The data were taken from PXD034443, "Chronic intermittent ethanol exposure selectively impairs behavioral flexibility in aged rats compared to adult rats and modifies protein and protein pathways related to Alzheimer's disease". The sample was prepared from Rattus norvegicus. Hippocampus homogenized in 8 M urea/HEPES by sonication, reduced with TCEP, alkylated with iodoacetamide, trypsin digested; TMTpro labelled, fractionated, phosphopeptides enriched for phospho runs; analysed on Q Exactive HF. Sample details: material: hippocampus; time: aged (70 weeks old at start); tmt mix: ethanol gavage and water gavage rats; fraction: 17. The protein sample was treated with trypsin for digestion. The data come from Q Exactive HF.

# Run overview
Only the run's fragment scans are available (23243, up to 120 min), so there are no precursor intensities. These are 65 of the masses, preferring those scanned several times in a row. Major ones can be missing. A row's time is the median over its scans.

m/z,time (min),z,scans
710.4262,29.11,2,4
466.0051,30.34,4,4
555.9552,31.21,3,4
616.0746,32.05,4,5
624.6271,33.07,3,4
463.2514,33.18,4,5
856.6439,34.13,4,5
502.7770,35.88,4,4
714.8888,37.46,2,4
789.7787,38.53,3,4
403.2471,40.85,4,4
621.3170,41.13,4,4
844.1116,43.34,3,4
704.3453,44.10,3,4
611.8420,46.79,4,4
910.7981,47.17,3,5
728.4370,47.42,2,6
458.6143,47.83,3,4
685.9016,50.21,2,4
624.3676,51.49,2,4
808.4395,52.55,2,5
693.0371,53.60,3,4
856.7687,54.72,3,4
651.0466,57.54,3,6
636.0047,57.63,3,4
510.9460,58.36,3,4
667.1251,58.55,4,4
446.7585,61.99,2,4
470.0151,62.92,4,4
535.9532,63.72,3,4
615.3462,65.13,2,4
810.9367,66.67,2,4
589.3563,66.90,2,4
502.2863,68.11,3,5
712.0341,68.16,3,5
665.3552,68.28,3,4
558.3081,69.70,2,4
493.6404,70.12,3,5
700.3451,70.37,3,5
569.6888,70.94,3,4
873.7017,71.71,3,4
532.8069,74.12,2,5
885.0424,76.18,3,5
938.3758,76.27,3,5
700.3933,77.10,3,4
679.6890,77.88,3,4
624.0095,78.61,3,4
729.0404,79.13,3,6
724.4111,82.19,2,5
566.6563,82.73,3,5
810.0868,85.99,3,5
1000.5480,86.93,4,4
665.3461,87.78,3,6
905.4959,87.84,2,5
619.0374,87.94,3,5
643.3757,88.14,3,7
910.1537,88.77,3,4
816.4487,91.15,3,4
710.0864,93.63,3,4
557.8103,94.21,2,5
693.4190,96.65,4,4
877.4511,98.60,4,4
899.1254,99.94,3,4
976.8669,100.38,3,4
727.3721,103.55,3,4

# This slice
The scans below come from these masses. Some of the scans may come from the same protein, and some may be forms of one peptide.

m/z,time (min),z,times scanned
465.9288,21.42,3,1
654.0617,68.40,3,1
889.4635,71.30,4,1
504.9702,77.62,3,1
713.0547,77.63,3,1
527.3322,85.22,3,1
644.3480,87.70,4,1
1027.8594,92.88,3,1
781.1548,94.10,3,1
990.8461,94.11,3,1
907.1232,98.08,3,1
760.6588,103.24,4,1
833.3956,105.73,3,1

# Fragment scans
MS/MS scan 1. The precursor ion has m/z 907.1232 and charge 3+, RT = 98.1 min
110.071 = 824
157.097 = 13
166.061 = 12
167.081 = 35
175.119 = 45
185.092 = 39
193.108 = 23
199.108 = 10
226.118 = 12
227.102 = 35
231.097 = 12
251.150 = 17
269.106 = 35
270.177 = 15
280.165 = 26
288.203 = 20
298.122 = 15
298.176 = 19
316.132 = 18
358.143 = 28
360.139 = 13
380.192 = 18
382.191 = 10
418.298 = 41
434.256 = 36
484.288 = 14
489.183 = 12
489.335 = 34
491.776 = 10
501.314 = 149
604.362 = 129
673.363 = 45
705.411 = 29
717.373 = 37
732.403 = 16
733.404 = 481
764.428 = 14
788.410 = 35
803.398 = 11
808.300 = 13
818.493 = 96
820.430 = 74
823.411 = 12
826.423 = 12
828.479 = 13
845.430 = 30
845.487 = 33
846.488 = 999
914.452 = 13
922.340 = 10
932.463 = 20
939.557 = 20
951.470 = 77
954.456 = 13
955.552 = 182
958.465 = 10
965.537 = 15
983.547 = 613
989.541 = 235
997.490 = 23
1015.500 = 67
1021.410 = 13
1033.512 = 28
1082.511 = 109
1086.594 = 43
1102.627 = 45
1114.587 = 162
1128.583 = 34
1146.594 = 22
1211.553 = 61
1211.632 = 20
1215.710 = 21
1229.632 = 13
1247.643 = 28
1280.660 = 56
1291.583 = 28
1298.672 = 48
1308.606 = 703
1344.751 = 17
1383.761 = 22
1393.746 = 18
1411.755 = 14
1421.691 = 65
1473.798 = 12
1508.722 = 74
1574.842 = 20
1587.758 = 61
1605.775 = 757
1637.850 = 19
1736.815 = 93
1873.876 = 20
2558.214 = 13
Best candidate: [TMTpro]-LADELHMPSLPEMMFGDNVLR (prob. 0.99)
Peak labels:
  846.488 b5
  110.071 H immonium
  1605.775 y14
  1308.606 y11
  983.547 b6
  733.404 b4
  955.552 a6
  1114.587 b7
  501.314 y4
  604.362 b3
  1082.511 y9
  818.493 a5
  1736.815 y15
  951.470 y8
  1508.722 y13
  820.430 y7
  1421.691 y12
  1587.758 y14-18
  1211.553 y10
  1280.660 b9-18
  1298.672 b9
  673.363 y6
  175.119 y1
  1086.594 a7
  418.298 b1
  185.092 int. PS
  167.081 int. PS-18
  269.106 int. HM
  227.102 int. PE
  489.335 b2
  705.411 a4
  358.143 int. PEM
  1291.583 y11-17
  280.165 int. PSL-18
  1383.761 a10
  288.203 y2
  1211.632 b8
  1873.876 y16
  1637.850 b12
  298.176 int. PSL
  380.192 int. ELH
  1393.746 b10-18
  316.132 int. MPS
  251.150 int. LH
  298.122 int. MPS-18
  965.537 b6-18
  484.288 y4-17
  1411.755 b10
  157.097 int. PS-28
  828.479 b5-18
  489.183 int. PEMM
  803.398 y14^2+
  199.108 int. PE-28
  382.191 int. LHM

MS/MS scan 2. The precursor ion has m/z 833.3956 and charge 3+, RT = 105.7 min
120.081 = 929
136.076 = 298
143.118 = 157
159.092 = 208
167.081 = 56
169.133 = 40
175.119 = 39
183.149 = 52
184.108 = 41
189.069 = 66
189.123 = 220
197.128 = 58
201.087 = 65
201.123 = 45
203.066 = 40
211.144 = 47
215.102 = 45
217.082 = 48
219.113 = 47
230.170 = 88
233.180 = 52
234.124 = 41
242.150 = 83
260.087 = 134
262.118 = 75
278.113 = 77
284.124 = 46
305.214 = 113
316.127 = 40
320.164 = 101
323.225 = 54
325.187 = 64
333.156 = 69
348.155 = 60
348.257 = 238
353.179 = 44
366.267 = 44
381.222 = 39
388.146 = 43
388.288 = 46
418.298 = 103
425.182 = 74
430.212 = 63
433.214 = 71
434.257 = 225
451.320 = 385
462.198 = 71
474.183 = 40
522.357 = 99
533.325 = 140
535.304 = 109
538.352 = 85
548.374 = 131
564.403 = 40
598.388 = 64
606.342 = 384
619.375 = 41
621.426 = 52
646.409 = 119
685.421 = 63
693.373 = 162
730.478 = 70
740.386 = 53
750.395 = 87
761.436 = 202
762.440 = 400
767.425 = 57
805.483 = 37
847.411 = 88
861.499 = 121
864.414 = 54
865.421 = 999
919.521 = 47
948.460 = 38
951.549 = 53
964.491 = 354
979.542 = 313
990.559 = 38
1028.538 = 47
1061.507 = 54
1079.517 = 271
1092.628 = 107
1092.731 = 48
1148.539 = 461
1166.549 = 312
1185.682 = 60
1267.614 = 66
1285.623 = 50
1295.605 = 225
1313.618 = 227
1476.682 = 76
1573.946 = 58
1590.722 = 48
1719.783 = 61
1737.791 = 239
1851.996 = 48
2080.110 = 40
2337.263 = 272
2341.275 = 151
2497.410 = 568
Best candidate: [TMTpro]-ETASGDVDSFYNFAEIQMGI (prob. 0.99)
Peak labels:
  865.421 b6
  120.081 F immonium
  1148.539 b9-18
  606.342 b3
  964.491 b7
  1166.549 b9
  136.076 Y immonium
  1079.517 b8
  1737.791 b13
  1313.618 b10
  1295.605 b10-18
  434.257 b1
  189.123 y2
  693.373 b4
  260.087 int. SGD
  305.214 whole tag
  535.304 b2
  320.164 y3
  847.411 b6-18
  750.395 b5
  242.150 int. IQ
  278.113 int. YN
  1476.682 b11
  262.118 int. NF
  425.182 int. FYN
  462.198 int. NFAE
  333.156 int. NFA
  189.069 int. MG
  201.087 int. AE
  430.212 y4-18
  1719.783 b13-18
  348.155 int. FAE
  1061.507 b8-18
  1285.623 a10
  1590.722 b12
  219.113 int. FA
  215.102 int. DV
  234.124 int. NF-28
  203.066 int. DS

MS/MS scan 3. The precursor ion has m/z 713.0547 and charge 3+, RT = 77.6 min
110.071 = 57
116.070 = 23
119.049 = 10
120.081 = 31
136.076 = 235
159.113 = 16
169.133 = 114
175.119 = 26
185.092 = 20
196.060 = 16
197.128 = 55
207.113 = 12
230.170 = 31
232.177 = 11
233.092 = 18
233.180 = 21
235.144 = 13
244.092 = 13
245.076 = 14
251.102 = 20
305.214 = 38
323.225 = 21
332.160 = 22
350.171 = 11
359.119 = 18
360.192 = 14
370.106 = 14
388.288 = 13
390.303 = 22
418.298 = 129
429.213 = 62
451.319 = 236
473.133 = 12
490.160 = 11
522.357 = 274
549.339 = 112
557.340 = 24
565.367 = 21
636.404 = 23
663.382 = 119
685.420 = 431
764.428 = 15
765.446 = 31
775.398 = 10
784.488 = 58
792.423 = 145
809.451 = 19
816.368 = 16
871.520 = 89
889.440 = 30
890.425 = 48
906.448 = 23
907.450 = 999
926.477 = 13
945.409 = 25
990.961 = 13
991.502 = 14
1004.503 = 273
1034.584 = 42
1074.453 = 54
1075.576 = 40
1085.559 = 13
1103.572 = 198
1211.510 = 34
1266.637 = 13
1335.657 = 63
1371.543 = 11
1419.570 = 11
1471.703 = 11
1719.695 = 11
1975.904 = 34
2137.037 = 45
Best candidate: [TMTpro]-LMNEDPVYSVYAK[TMTpro] (prob. 0.99)
Peak labels:
  907.450 b5
  685.420 y3
  522.357 y2
  1004.503 b6
  451.319 y1
  136.076 Y immonium
  1103.572 b7
  792.423 b4
  418.298 b1
  663.382 b3
  169.133 int. PV-28
  549.339 b2
  871.520 y5
  1335.657 b9-18
  784.488 y4
  197.128 int. PV
  890.425 b5-17
  1034.584 y6
  1075.576 a7
  305.214 whole tag
  889.440 b5-18
  332.160 int. VYS-18
  390.303 a1
  251.102 int. YS
  233.092 int. YS-18
  359.119 int. NED
  764.428 a4
  245.076 int. ED
  360.192 int. PVY
  1266.637 b8
  1085.559 b7-18
  244.092 int. NE
  490.160 int. MNED
  350.171 int. VYS
  775.398 b4-17

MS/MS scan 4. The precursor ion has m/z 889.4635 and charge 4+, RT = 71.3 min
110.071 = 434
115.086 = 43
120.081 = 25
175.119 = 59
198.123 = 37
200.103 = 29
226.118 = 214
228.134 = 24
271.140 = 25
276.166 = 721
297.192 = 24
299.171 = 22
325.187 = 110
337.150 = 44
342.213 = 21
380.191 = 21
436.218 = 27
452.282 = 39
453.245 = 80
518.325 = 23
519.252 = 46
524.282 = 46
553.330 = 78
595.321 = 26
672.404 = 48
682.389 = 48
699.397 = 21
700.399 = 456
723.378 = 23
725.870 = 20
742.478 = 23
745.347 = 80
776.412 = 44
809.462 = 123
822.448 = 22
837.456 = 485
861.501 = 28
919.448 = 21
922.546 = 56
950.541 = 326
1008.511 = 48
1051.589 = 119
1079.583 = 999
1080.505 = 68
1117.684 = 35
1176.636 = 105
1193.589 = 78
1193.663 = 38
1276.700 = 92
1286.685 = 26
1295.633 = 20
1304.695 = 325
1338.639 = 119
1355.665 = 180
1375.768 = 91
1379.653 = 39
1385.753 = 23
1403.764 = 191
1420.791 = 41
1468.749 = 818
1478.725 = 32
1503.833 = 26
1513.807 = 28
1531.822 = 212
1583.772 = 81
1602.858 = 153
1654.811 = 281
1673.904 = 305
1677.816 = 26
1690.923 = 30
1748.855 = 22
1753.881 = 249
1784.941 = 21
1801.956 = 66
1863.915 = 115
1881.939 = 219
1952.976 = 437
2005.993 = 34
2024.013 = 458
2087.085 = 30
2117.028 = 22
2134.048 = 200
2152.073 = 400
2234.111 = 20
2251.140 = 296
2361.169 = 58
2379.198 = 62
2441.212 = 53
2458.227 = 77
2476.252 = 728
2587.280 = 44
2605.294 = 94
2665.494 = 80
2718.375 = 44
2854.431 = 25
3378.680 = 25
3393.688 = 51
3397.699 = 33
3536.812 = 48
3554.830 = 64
Best candidate: [TMTpro]-FTFHLEPQVQAAQVADIPAASQRPEQDTR (prob. 0.99)
Peak labels:
  1079.583 b6
  1468.749 y13
  2476.252 y23
  276.166 y2
  837.456 b4
  2024.013 y19
  700.399 b3
  1952.976 y18
  110.071 H immonium
  2152.073 y20
  950.541 b5
  1304.695 b8
  1673.904 b12
  2251.140 y21
  1654.811 y15
  1753.881 y16
  1881.939 y17
  226.118 int. PQ
  1531.822 b10
  2134.048 y20-18
  1403.764 b9
  1355.665 y12
  1602.858 b11
  809.462 a4
  1338.639 y12-17
  1051.589 a6
  1863.915 y17-18
  325.187 int. PQV
  1176.636 b7
  2605.294 y24
  1276.700 a8
  1375.768 a9
  1583.772 y14
  745.347 y6
  453.245 int. PQVQ
  553.330 b2
  2458.227 y23-18
  1801.956 b13
  3554.830 p
  2379.198 y22
  175.119 y1
  2361.169 y22-18
  922.546 a5
  682.389 b3-18
  672.404 a3
  519.252 y4
  524.282 int. PQVQA
  2587.280 y24-18
  2718.375 y25
  452.282 b1
  198.123 int. PQ-28
  2005.993 y19-18
  2087.085 b16
  200.103 int. QA
  1513.807 b10-18
  595.321 int. PQVQAA
  1503.833 a10
  1286.685 b8-18
  271.140 int. QAA
  120.081 F immonium
  228.134 int. QV
  1385.753 b9-18
  299.171 int. VQA
  1784.941 b13-17
  380.191 int. HLE
  725.870 y13-18^2+
  2234.111 y21-17

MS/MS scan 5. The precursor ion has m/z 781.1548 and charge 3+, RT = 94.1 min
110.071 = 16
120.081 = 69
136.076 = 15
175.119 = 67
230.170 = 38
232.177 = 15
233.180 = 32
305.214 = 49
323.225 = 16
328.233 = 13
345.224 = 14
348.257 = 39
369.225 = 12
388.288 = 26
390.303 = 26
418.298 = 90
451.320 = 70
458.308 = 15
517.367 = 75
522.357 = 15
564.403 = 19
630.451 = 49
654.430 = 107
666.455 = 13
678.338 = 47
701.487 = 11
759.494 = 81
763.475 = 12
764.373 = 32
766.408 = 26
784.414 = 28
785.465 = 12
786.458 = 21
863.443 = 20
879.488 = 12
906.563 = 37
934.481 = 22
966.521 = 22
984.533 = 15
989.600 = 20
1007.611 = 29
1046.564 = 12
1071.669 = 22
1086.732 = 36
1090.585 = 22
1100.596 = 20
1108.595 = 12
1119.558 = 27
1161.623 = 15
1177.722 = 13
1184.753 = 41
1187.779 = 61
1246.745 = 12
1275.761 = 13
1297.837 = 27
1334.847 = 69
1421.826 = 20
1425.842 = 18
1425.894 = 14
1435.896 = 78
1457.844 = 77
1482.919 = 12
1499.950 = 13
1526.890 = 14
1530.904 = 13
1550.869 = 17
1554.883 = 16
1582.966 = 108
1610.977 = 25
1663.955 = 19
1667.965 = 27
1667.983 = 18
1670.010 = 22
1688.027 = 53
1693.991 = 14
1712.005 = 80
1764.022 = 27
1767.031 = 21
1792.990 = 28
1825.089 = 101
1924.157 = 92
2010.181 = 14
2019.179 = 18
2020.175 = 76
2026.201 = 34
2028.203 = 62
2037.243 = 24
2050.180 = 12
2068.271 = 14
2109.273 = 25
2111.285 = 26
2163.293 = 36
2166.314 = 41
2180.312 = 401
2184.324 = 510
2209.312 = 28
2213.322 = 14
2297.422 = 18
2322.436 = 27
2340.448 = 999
Best candidate: [TMTpro]-LVLEFTFTK[TMTpro]PVLAVR (prob. 0.99)
Peak labels:
  1582.966 y11
  654.430 y6
  1825.089 y13
  1924.157 y14
  418.298 b1
  759.494 b4
  1712.005 y12
  1435.896 y10
  517.367 b2
  120.081 F immonium
  1334.847 y9
  175.119 y1
  1187.779 y8
  1688.027 b9
  305.214 whole tag
  630.451 b3
  906.563 b5
  1086.732 y7
  1007.611 b6
  390.303 a1
  1670.010 b9-18
  989.600 b6-18
  458.308 y4
  1693.991 y12-18
  2068.271 b13
  345.224 y3

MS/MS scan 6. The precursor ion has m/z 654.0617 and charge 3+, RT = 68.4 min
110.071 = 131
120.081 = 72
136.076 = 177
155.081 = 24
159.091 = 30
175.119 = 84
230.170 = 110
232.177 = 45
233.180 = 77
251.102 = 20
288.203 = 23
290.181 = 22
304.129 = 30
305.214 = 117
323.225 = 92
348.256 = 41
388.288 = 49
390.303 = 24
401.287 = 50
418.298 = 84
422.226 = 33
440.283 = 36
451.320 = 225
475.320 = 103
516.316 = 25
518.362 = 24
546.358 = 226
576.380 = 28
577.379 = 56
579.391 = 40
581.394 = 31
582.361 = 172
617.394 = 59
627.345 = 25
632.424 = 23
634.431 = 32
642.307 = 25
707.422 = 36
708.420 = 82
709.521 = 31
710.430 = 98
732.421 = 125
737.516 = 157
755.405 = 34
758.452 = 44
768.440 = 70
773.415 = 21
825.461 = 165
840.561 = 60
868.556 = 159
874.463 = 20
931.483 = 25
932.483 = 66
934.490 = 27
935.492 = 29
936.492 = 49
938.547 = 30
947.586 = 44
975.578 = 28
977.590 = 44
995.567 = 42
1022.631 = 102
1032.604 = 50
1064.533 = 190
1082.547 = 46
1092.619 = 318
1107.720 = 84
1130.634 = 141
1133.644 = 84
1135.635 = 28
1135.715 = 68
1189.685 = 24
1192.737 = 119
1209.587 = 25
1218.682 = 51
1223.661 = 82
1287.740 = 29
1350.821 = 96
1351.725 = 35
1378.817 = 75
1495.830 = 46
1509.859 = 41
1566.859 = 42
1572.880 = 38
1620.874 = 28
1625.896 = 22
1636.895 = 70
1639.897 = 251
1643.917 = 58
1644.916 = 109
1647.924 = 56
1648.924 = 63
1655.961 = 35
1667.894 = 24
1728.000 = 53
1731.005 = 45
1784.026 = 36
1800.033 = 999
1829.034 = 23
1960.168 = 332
Best candidate: [TMTpro]-K[TMTpro]MPGLGWMK[TMTpro] (prob. 0.99)
Peak labels:
  1960.168 p
  1092.619 y7
  451.320 y1
  582.361 y2
  825.461 y4
  868.556 b2
  737.516 b1
  1192.737 b6
  305.214 whole tag
  1022.631 b4
  1350.821 a7
  1107.720 a5
  1223.661 y8
  1378.817 b7
  768.440 y3
  1135.715 b5
  840.561 a2
  995.567 y6
  1509.859 b8
  709.521 a1
  938.547 y5
  159.091 W immonium
  642.307 int. PGLGWM

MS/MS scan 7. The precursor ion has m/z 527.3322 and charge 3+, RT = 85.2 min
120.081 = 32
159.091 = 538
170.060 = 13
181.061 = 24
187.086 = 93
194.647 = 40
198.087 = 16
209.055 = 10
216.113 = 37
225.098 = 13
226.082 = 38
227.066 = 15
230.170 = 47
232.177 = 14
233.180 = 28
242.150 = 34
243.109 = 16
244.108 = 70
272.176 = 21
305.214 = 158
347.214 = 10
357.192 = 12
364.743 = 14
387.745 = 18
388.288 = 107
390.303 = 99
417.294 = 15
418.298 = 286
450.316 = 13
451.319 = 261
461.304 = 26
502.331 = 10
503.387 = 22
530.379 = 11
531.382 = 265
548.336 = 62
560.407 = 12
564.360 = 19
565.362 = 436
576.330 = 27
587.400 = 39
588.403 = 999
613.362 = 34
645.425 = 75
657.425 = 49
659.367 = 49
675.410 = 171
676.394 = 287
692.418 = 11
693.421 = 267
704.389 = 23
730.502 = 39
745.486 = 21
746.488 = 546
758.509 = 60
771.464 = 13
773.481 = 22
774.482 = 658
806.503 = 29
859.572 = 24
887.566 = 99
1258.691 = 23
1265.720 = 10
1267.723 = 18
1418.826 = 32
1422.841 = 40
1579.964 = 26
Best candidate: [TMTpro]-LLGWIQNK[TMTpro] (prob. 0.99)
Peak labels:
  588.403 b3
  774.482 b4
  746.488 a4
  159.091 W immonium
  565.362 y2
  676.394 y3-17
  418.298 b1
  693.421 y3
  531.382 b2
  451.319 y1
  675.410 y3-18
  305.214 whole tag
  887.566 b5
  390.303 a1
  244.108 int. GW
  548.336 y2-17
  216.113 int. GW-28
  242.150 int. IQ
  806.503 y4
  859.572 a5
  503.387 a2
  243.109 int. QN
  357.192 int. LGW
  560.407 a3
  347.214 y3^2+

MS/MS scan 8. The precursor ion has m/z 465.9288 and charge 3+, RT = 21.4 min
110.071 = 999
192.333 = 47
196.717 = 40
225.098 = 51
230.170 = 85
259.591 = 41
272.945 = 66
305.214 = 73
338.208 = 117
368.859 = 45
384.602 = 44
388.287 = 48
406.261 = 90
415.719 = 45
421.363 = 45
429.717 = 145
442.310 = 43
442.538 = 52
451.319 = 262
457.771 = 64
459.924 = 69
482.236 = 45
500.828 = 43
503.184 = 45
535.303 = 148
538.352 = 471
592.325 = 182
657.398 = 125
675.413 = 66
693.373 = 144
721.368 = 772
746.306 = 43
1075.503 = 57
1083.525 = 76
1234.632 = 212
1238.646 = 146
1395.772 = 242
Best candidate: [TMTpro]-TEGEHSK[TMTpro] (prob. 0.99)
Peak labels:
  110.071 H immonium
  721.368 b4
  538.352 y2
  451.319 y1
  1395.772 p
  592.325 b3
  535.303 b2
  429.717 b5^2+
  693.373 a4
  657.398 y3-18
  338.208 y3^2+
  406.261 b1
  305.214 whole tag
  459.924 p-18^3+
  675.413 y3
  225.098 int. HS

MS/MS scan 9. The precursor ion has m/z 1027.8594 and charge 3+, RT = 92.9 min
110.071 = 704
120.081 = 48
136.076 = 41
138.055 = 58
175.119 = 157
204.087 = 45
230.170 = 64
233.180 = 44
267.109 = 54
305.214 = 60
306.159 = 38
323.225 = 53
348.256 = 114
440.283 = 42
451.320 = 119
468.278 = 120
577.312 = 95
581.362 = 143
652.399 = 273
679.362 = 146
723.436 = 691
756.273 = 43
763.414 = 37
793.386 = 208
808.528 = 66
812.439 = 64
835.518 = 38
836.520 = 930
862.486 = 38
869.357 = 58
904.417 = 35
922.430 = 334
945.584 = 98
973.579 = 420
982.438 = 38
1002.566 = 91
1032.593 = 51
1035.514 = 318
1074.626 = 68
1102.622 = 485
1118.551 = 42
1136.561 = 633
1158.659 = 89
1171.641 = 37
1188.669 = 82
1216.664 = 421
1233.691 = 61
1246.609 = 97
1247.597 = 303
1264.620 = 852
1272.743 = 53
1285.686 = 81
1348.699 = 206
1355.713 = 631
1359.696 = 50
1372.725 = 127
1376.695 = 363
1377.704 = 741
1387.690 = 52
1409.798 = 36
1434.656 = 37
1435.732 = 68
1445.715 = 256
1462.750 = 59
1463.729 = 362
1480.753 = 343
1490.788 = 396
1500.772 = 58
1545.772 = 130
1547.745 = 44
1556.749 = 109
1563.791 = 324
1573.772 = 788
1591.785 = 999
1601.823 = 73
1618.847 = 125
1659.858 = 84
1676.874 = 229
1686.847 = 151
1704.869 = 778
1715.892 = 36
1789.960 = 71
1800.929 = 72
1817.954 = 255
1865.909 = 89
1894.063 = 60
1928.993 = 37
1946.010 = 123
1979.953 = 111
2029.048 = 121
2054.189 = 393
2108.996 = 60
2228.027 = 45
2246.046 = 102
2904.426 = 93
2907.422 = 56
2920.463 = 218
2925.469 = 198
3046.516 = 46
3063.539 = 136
Best candidate: [TMTpro]-YLAALHENC[Carbamidomethyl]SQLIQTIEDTGTIMR (prob. 0.99)
Peak labels:
  1591.785 b11
  836.520 b5
  1264.620 y11
  1573.772 b11-18
  1704.869 b12
  1377.704 y12
  110.071 H immonium
  723.436 b4
  1136.561 y10
  1102.622 b7
  1216.664 b8
  973.579 b6
  1490.788 y13
  1376.695 b9
  1463.729 b10
  922.430 y8
  1563.791 a11
  1035.514 y9
  1247.597 y11-17
  652.399 b3
  1445.715 b10-18
  1817.954 b13
  1676.874 a12
  793.386 y7
  1348.699 a9
  175.119 y1
  1686.847 b12-18
  581.362 b2
  1618.847 y14
  1946.010 b14
  2029.048 b15-18
  468.278 b1
  1979.953 y17
  2246.046 y19
  945.584 a6
  1246.609 y11-18
  577.312 y5
  1865.909 y16
  1188.669 a8
  1601.823 y14-17
  1800.929 b13-17
  1789.960 a13
  1074.626 a7
  1435.732 a10
  808.528 a5
  305.214 whole tag
  2108.996 y18
  267.109 int. HE
  1359.696 y12-18
  2228.027 y19-18
  1118.551 y10-18
  440.283 a1
  136.076 Y immonium
  306.159 y2
  1928.993 b14-17
  904.417 y8-18

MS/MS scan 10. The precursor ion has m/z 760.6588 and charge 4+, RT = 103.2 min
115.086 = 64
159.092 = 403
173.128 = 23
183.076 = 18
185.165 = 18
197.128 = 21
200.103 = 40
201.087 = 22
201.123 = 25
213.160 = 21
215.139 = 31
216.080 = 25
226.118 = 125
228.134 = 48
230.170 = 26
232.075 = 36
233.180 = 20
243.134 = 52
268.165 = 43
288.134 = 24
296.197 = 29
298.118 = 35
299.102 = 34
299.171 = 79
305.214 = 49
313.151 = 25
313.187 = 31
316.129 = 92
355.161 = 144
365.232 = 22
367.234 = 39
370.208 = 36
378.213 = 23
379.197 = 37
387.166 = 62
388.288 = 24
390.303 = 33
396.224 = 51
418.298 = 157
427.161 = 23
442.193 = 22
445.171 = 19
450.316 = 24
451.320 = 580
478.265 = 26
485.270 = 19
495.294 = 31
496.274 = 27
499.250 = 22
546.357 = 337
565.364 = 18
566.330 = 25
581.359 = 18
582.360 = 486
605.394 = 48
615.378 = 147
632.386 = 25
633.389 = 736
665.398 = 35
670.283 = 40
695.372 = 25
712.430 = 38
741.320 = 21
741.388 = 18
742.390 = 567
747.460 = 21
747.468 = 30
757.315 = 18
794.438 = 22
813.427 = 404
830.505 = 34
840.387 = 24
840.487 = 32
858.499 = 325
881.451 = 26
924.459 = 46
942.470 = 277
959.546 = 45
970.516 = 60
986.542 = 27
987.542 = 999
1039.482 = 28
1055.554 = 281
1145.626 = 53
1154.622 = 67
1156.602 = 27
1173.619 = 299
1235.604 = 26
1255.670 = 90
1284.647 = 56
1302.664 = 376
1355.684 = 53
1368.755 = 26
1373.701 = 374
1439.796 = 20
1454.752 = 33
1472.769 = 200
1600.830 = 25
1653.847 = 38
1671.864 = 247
Best candidate: [TMTpro]-IQSPQEWEAVQALTVLEAC[Carbamidomethyl]MK[TMTpro] (prob. 0.99)
Peak labels:
  987.542 b6
  633.389 b3
  451.320 y1
  742.390 y3
  582.360 y2
  813.427 y4
  159.092 W immonium
  1302.664 b8
  1373.701 b9
  546.357 b2
  858.499 b5
  1173.619 b7
  1055.554 y6
  942.470 y5
  1671.864 b12
  1472.769 b10
  418.298 b1
  615.378 b3-18
  355.161 int. PQE
  226.118 int. PQ
  316.129 int. EW
  1255.670 y8
  299.171 int. AVQ
  1154.622 y7
  387.166 int. WEA
  970.516 b6-17
  1284.647 b8-18
  1355.684 b9-18
  1145.626 a7
  243.134 int. LE
  305.214 whole tag
  605.394 a3
  228.134 int. VQ
  924.459 y5-18
  959.546 a6
  670.283 int. PQEWE
  200.103 int. QA
  1653.847 b12-18
  712.430 b4-18
  370.208 int. AVQA
  232.075 int. AC[Carbamidomethyl]
  298.118 int. EW-18
  830.505 a5
  390.303 a1
  1454.752 b10-18
  840.487 b5-18
  313.187 int. QAL
  215.139 int. LT
  1156.602 b7-17
  1368.755 y9
  201.123 int. TV
  1600.830 b11
  313.151 int. QSP
  288.134 int. EW-28
  173.128 int. TV-28
  427.161 int. EWE-18
  442.193 int. SPQE
  201.087 int. EA
  197.128 int. LT-18
  741.320 int. PQEWEA
  213.160 int. VL
  1439.796 y10
  445.171 int. EWE
  185.165 int. VL-28
  183.076 int. EA-18

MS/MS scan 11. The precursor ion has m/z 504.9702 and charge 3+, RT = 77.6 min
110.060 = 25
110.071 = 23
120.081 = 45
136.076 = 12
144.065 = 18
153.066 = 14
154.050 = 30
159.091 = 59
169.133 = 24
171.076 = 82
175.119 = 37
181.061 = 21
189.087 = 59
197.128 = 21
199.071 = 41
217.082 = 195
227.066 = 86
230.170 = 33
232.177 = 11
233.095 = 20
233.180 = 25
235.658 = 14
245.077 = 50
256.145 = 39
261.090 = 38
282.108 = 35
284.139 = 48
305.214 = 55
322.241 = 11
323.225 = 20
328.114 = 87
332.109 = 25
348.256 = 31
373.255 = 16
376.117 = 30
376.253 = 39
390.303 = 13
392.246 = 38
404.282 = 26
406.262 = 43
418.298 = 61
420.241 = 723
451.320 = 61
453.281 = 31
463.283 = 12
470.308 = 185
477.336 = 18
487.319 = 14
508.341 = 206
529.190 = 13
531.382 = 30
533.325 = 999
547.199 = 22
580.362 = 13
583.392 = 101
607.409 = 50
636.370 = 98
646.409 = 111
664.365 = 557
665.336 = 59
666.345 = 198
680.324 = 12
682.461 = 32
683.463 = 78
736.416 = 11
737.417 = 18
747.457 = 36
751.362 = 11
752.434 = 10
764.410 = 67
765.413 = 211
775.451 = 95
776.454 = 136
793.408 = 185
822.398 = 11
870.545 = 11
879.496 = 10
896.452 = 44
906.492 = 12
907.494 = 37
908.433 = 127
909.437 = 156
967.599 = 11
Best candidate: [TMTpro]-LIDEMVGK[TMTpro] (prob. 0.90)
Peak labels:
  508.341 y2
  646.409 b3
  775.451 b4
  451.320 y1
  418.298 b1
  305.214 whole tag
  607.409 y3
  747.457 a4
  531.382 b2
  390.303 a1
  906.492 b5

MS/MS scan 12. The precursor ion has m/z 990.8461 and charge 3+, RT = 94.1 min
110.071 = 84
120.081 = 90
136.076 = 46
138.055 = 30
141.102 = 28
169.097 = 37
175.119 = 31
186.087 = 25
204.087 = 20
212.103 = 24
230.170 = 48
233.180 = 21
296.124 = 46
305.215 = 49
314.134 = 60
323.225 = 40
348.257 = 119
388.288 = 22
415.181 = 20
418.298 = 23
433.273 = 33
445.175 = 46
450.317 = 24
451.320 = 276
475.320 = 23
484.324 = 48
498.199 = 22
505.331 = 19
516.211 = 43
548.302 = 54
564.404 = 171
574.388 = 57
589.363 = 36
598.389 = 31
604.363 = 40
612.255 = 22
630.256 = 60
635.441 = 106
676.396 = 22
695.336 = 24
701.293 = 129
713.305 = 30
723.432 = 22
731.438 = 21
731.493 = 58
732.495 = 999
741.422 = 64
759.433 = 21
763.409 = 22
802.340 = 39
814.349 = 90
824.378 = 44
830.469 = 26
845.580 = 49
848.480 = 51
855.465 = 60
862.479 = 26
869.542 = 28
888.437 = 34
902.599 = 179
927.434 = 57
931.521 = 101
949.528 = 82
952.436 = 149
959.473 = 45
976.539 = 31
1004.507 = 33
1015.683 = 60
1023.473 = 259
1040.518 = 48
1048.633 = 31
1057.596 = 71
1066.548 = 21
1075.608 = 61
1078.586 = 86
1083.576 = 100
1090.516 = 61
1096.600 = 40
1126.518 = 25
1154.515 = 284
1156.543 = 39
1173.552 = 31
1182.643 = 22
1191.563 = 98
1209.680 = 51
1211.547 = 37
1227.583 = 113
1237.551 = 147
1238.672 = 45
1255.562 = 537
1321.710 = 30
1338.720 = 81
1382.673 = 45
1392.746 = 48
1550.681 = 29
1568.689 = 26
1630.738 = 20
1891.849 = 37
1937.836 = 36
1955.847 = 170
Best candidate: [TMTpro]-QDM[Oxidation]EQAMTPSEMANALGLPALK[TMTpro] (prob. 0.99)
Peak labels:
  732.495 y4
  1255.562 b8
  1154.515 b7
  451.320 y1
  1023.473 b6
  902.599 y6
  564.404 y2
  1955.847 b15
  952.436 b5
  1237.551 b8-18
  635.441 y3
  1191.563 b8-64
  1090.516 b7-64
  1015.683 y7
  314.134 int. PSE
  630.256 int. PSEMAN
  548.302 b2
  305.215 whole tag
  845.580 y5
  445.175 int. PSEM
  296.124 int. PSE-18
  959.473 b6-64
  824.378 b4
  516.211 int. PSEMA
  169.097 int. PA
  1891.849 b15-64
  1937.836 b15-18
  888.437 b5-64
  433.273 b1
  1550.681 b11-18
  141.102 int. PA-28
  1568.689 b11
  1126.518 a7
  186.087 int. AN
  695.336 b3
  415.181 int. TPSE
Likely co-fragmented peptide: [TMTpro]-IGQGASGTVYTALDIATGQEVAIK[TMTpro]/3 at m/z 991.23, with b2 475.320, b5 731.438, b8 976.539, y7 1048.633, b9 1075.608, b10 1238.672

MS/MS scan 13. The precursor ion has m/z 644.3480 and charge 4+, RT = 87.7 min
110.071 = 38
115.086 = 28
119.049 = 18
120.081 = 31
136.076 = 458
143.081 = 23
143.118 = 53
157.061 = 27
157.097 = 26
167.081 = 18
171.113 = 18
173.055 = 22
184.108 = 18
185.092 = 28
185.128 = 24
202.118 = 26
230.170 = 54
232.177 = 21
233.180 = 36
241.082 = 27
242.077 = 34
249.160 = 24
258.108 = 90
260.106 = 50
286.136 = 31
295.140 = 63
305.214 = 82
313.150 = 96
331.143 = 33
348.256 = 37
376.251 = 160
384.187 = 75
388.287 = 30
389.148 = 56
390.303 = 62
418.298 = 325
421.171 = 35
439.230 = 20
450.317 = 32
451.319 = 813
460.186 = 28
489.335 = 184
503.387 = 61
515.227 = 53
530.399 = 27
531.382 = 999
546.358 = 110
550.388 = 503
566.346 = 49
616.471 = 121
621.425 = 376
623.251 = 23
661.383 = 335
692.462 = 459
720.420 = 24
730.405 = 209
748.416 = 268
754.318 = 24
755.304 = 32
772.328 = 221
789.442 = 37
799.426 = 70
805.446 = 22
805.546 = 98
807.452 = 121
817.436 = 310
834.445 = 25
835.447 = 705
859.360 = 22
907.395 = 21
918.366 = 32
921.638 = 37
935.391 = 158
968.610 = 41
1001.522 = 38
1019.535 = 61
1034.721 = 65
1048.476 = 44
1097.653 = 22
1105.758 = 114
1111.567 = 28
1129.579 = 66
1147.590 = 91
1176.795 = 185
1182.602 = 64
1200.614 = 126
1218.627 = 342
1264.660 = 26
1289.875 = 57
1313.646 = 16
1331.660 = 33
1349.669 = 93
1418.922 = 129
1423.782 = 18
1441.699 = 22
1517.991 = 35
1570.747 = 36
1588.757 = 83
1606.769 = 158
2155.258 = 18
Best candidate: [TMTpro]-ALGDSSPSQAMQEYIAAVK[TMTpro] (prob. 0.99)
Peak labels:
  451.319 y1
  835.447 b6
  550.388 y2
  692.462 y4
  136.076 Y immonium
  621.425 y3
  1218.627 b10
  661.383 b4
  817.436 b6-18
  748.416 b5
  730.405 b5-18
  489.335 b2
  376.251 b1
  1606.769 b13
  1200.614 b10-18
  807.452 a6
  546.358 b3
  805.546 y5
  313.150 int. PSQ
  1349.669 b11
  1147.590 b9
  258.108 int. QE
  1588.757 b13-18
  305.214 whole tag
  384.187 int. PSQA
  1129.579 b9-18
  295.140 int. PSQ-18
  1019.535 b8
  389.148 int. MQE
  515.227 int. PSQAM
  143.118 int. LG-28
  260.106 int. MQ
  968.610 y6
  1001.522 b8-18
  348.256 a1
  421.171 int. QEY
  1331.660 b11-18
  331.143 int. QAM
  115.086 int. AA-28
  460.186 int. AMQE
  185.092 int. SP
  157.097 int. SP-28
  720.420 a5
  185.128 int. IA
  143.081 int. AA
  173.055 int. GD
  1097.653 y7
  167.081 int. SP-18
  171.113 int. LG

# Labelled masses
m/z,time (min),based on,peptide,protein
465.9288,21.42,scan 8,[TMTpro]-TEGEHSK[TMTpro],Tiprl
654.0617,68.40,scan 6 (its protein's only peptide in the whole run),[TMTpro]-K[TMTpro]MPGLGWMK[TMTpro],Prune2 (rests on one peptide)
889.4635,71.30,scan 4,[TMTpro]-FTFHLEPQVQAAQVADIPAASQRPEQDTR,Ccdc22
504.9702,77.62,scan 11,[TMTpro]-LIDEMVGK[TMTpro],Rp2
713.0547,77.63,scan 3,[TMTpro]-LMNEDPVYSVYAK[TMTpro],Stam
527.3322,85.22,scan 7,[TMTpro]-LLGWIQNK[TMTpro],Flna
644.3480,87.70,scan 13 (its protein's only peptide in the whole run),[TMTpro]-ALGDSSPSQAMQEYIAAVK[TMTpro],Acbd6 (rests on one peptide)
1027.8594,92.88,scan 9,[TMTpro]-YLAALHENC[Carbamidomethyl]SQLIQTIEDTGTIMR,Ccdc22
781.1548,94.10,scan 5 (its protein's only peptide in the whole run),[TMTpro]-LVLEFTFTK[TMTpro]PVLAVR,Wdr45 (rests on one peptide)
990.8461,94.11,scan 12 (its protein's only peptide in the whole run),[TMTpro]-QDM[Oxidation]EQAMTPSEMANALGLPALK[TMTpro],Arl1 (rests on one peptide)
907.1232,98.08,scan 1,[TMTpro]-LADELHMPSLPEMMFGDNVLR,Tiprl
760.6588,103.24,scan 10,[TMTpro]-IQSPQEWEAVQALTVLEAC[Carbamidomethyl]MK[TMTpro],Gga3
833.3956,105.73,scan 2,[TMTpro]-ETASGDVDSFYNFAEIQMGI,Rp2

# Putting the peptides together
- Scans 1 and 8: 2 peptides of TIP41-like protein (Tiprl, A2VCX1). These scans cover residues 36-56 and 96-102 of its 271 residues.
- Scans 2 and 11: 2 peptides of Protein XRP2 (Rp2, A6JZU2). These scans cover residues 253-260 and 331-350 of its 350 residues.
- Scans 4 and 9: 2 peptides of Coiled-coil domain-containing protein 22 (Ccdc22, P86182). These scans cover residues 299-327 and 559-582 of its 627 residues.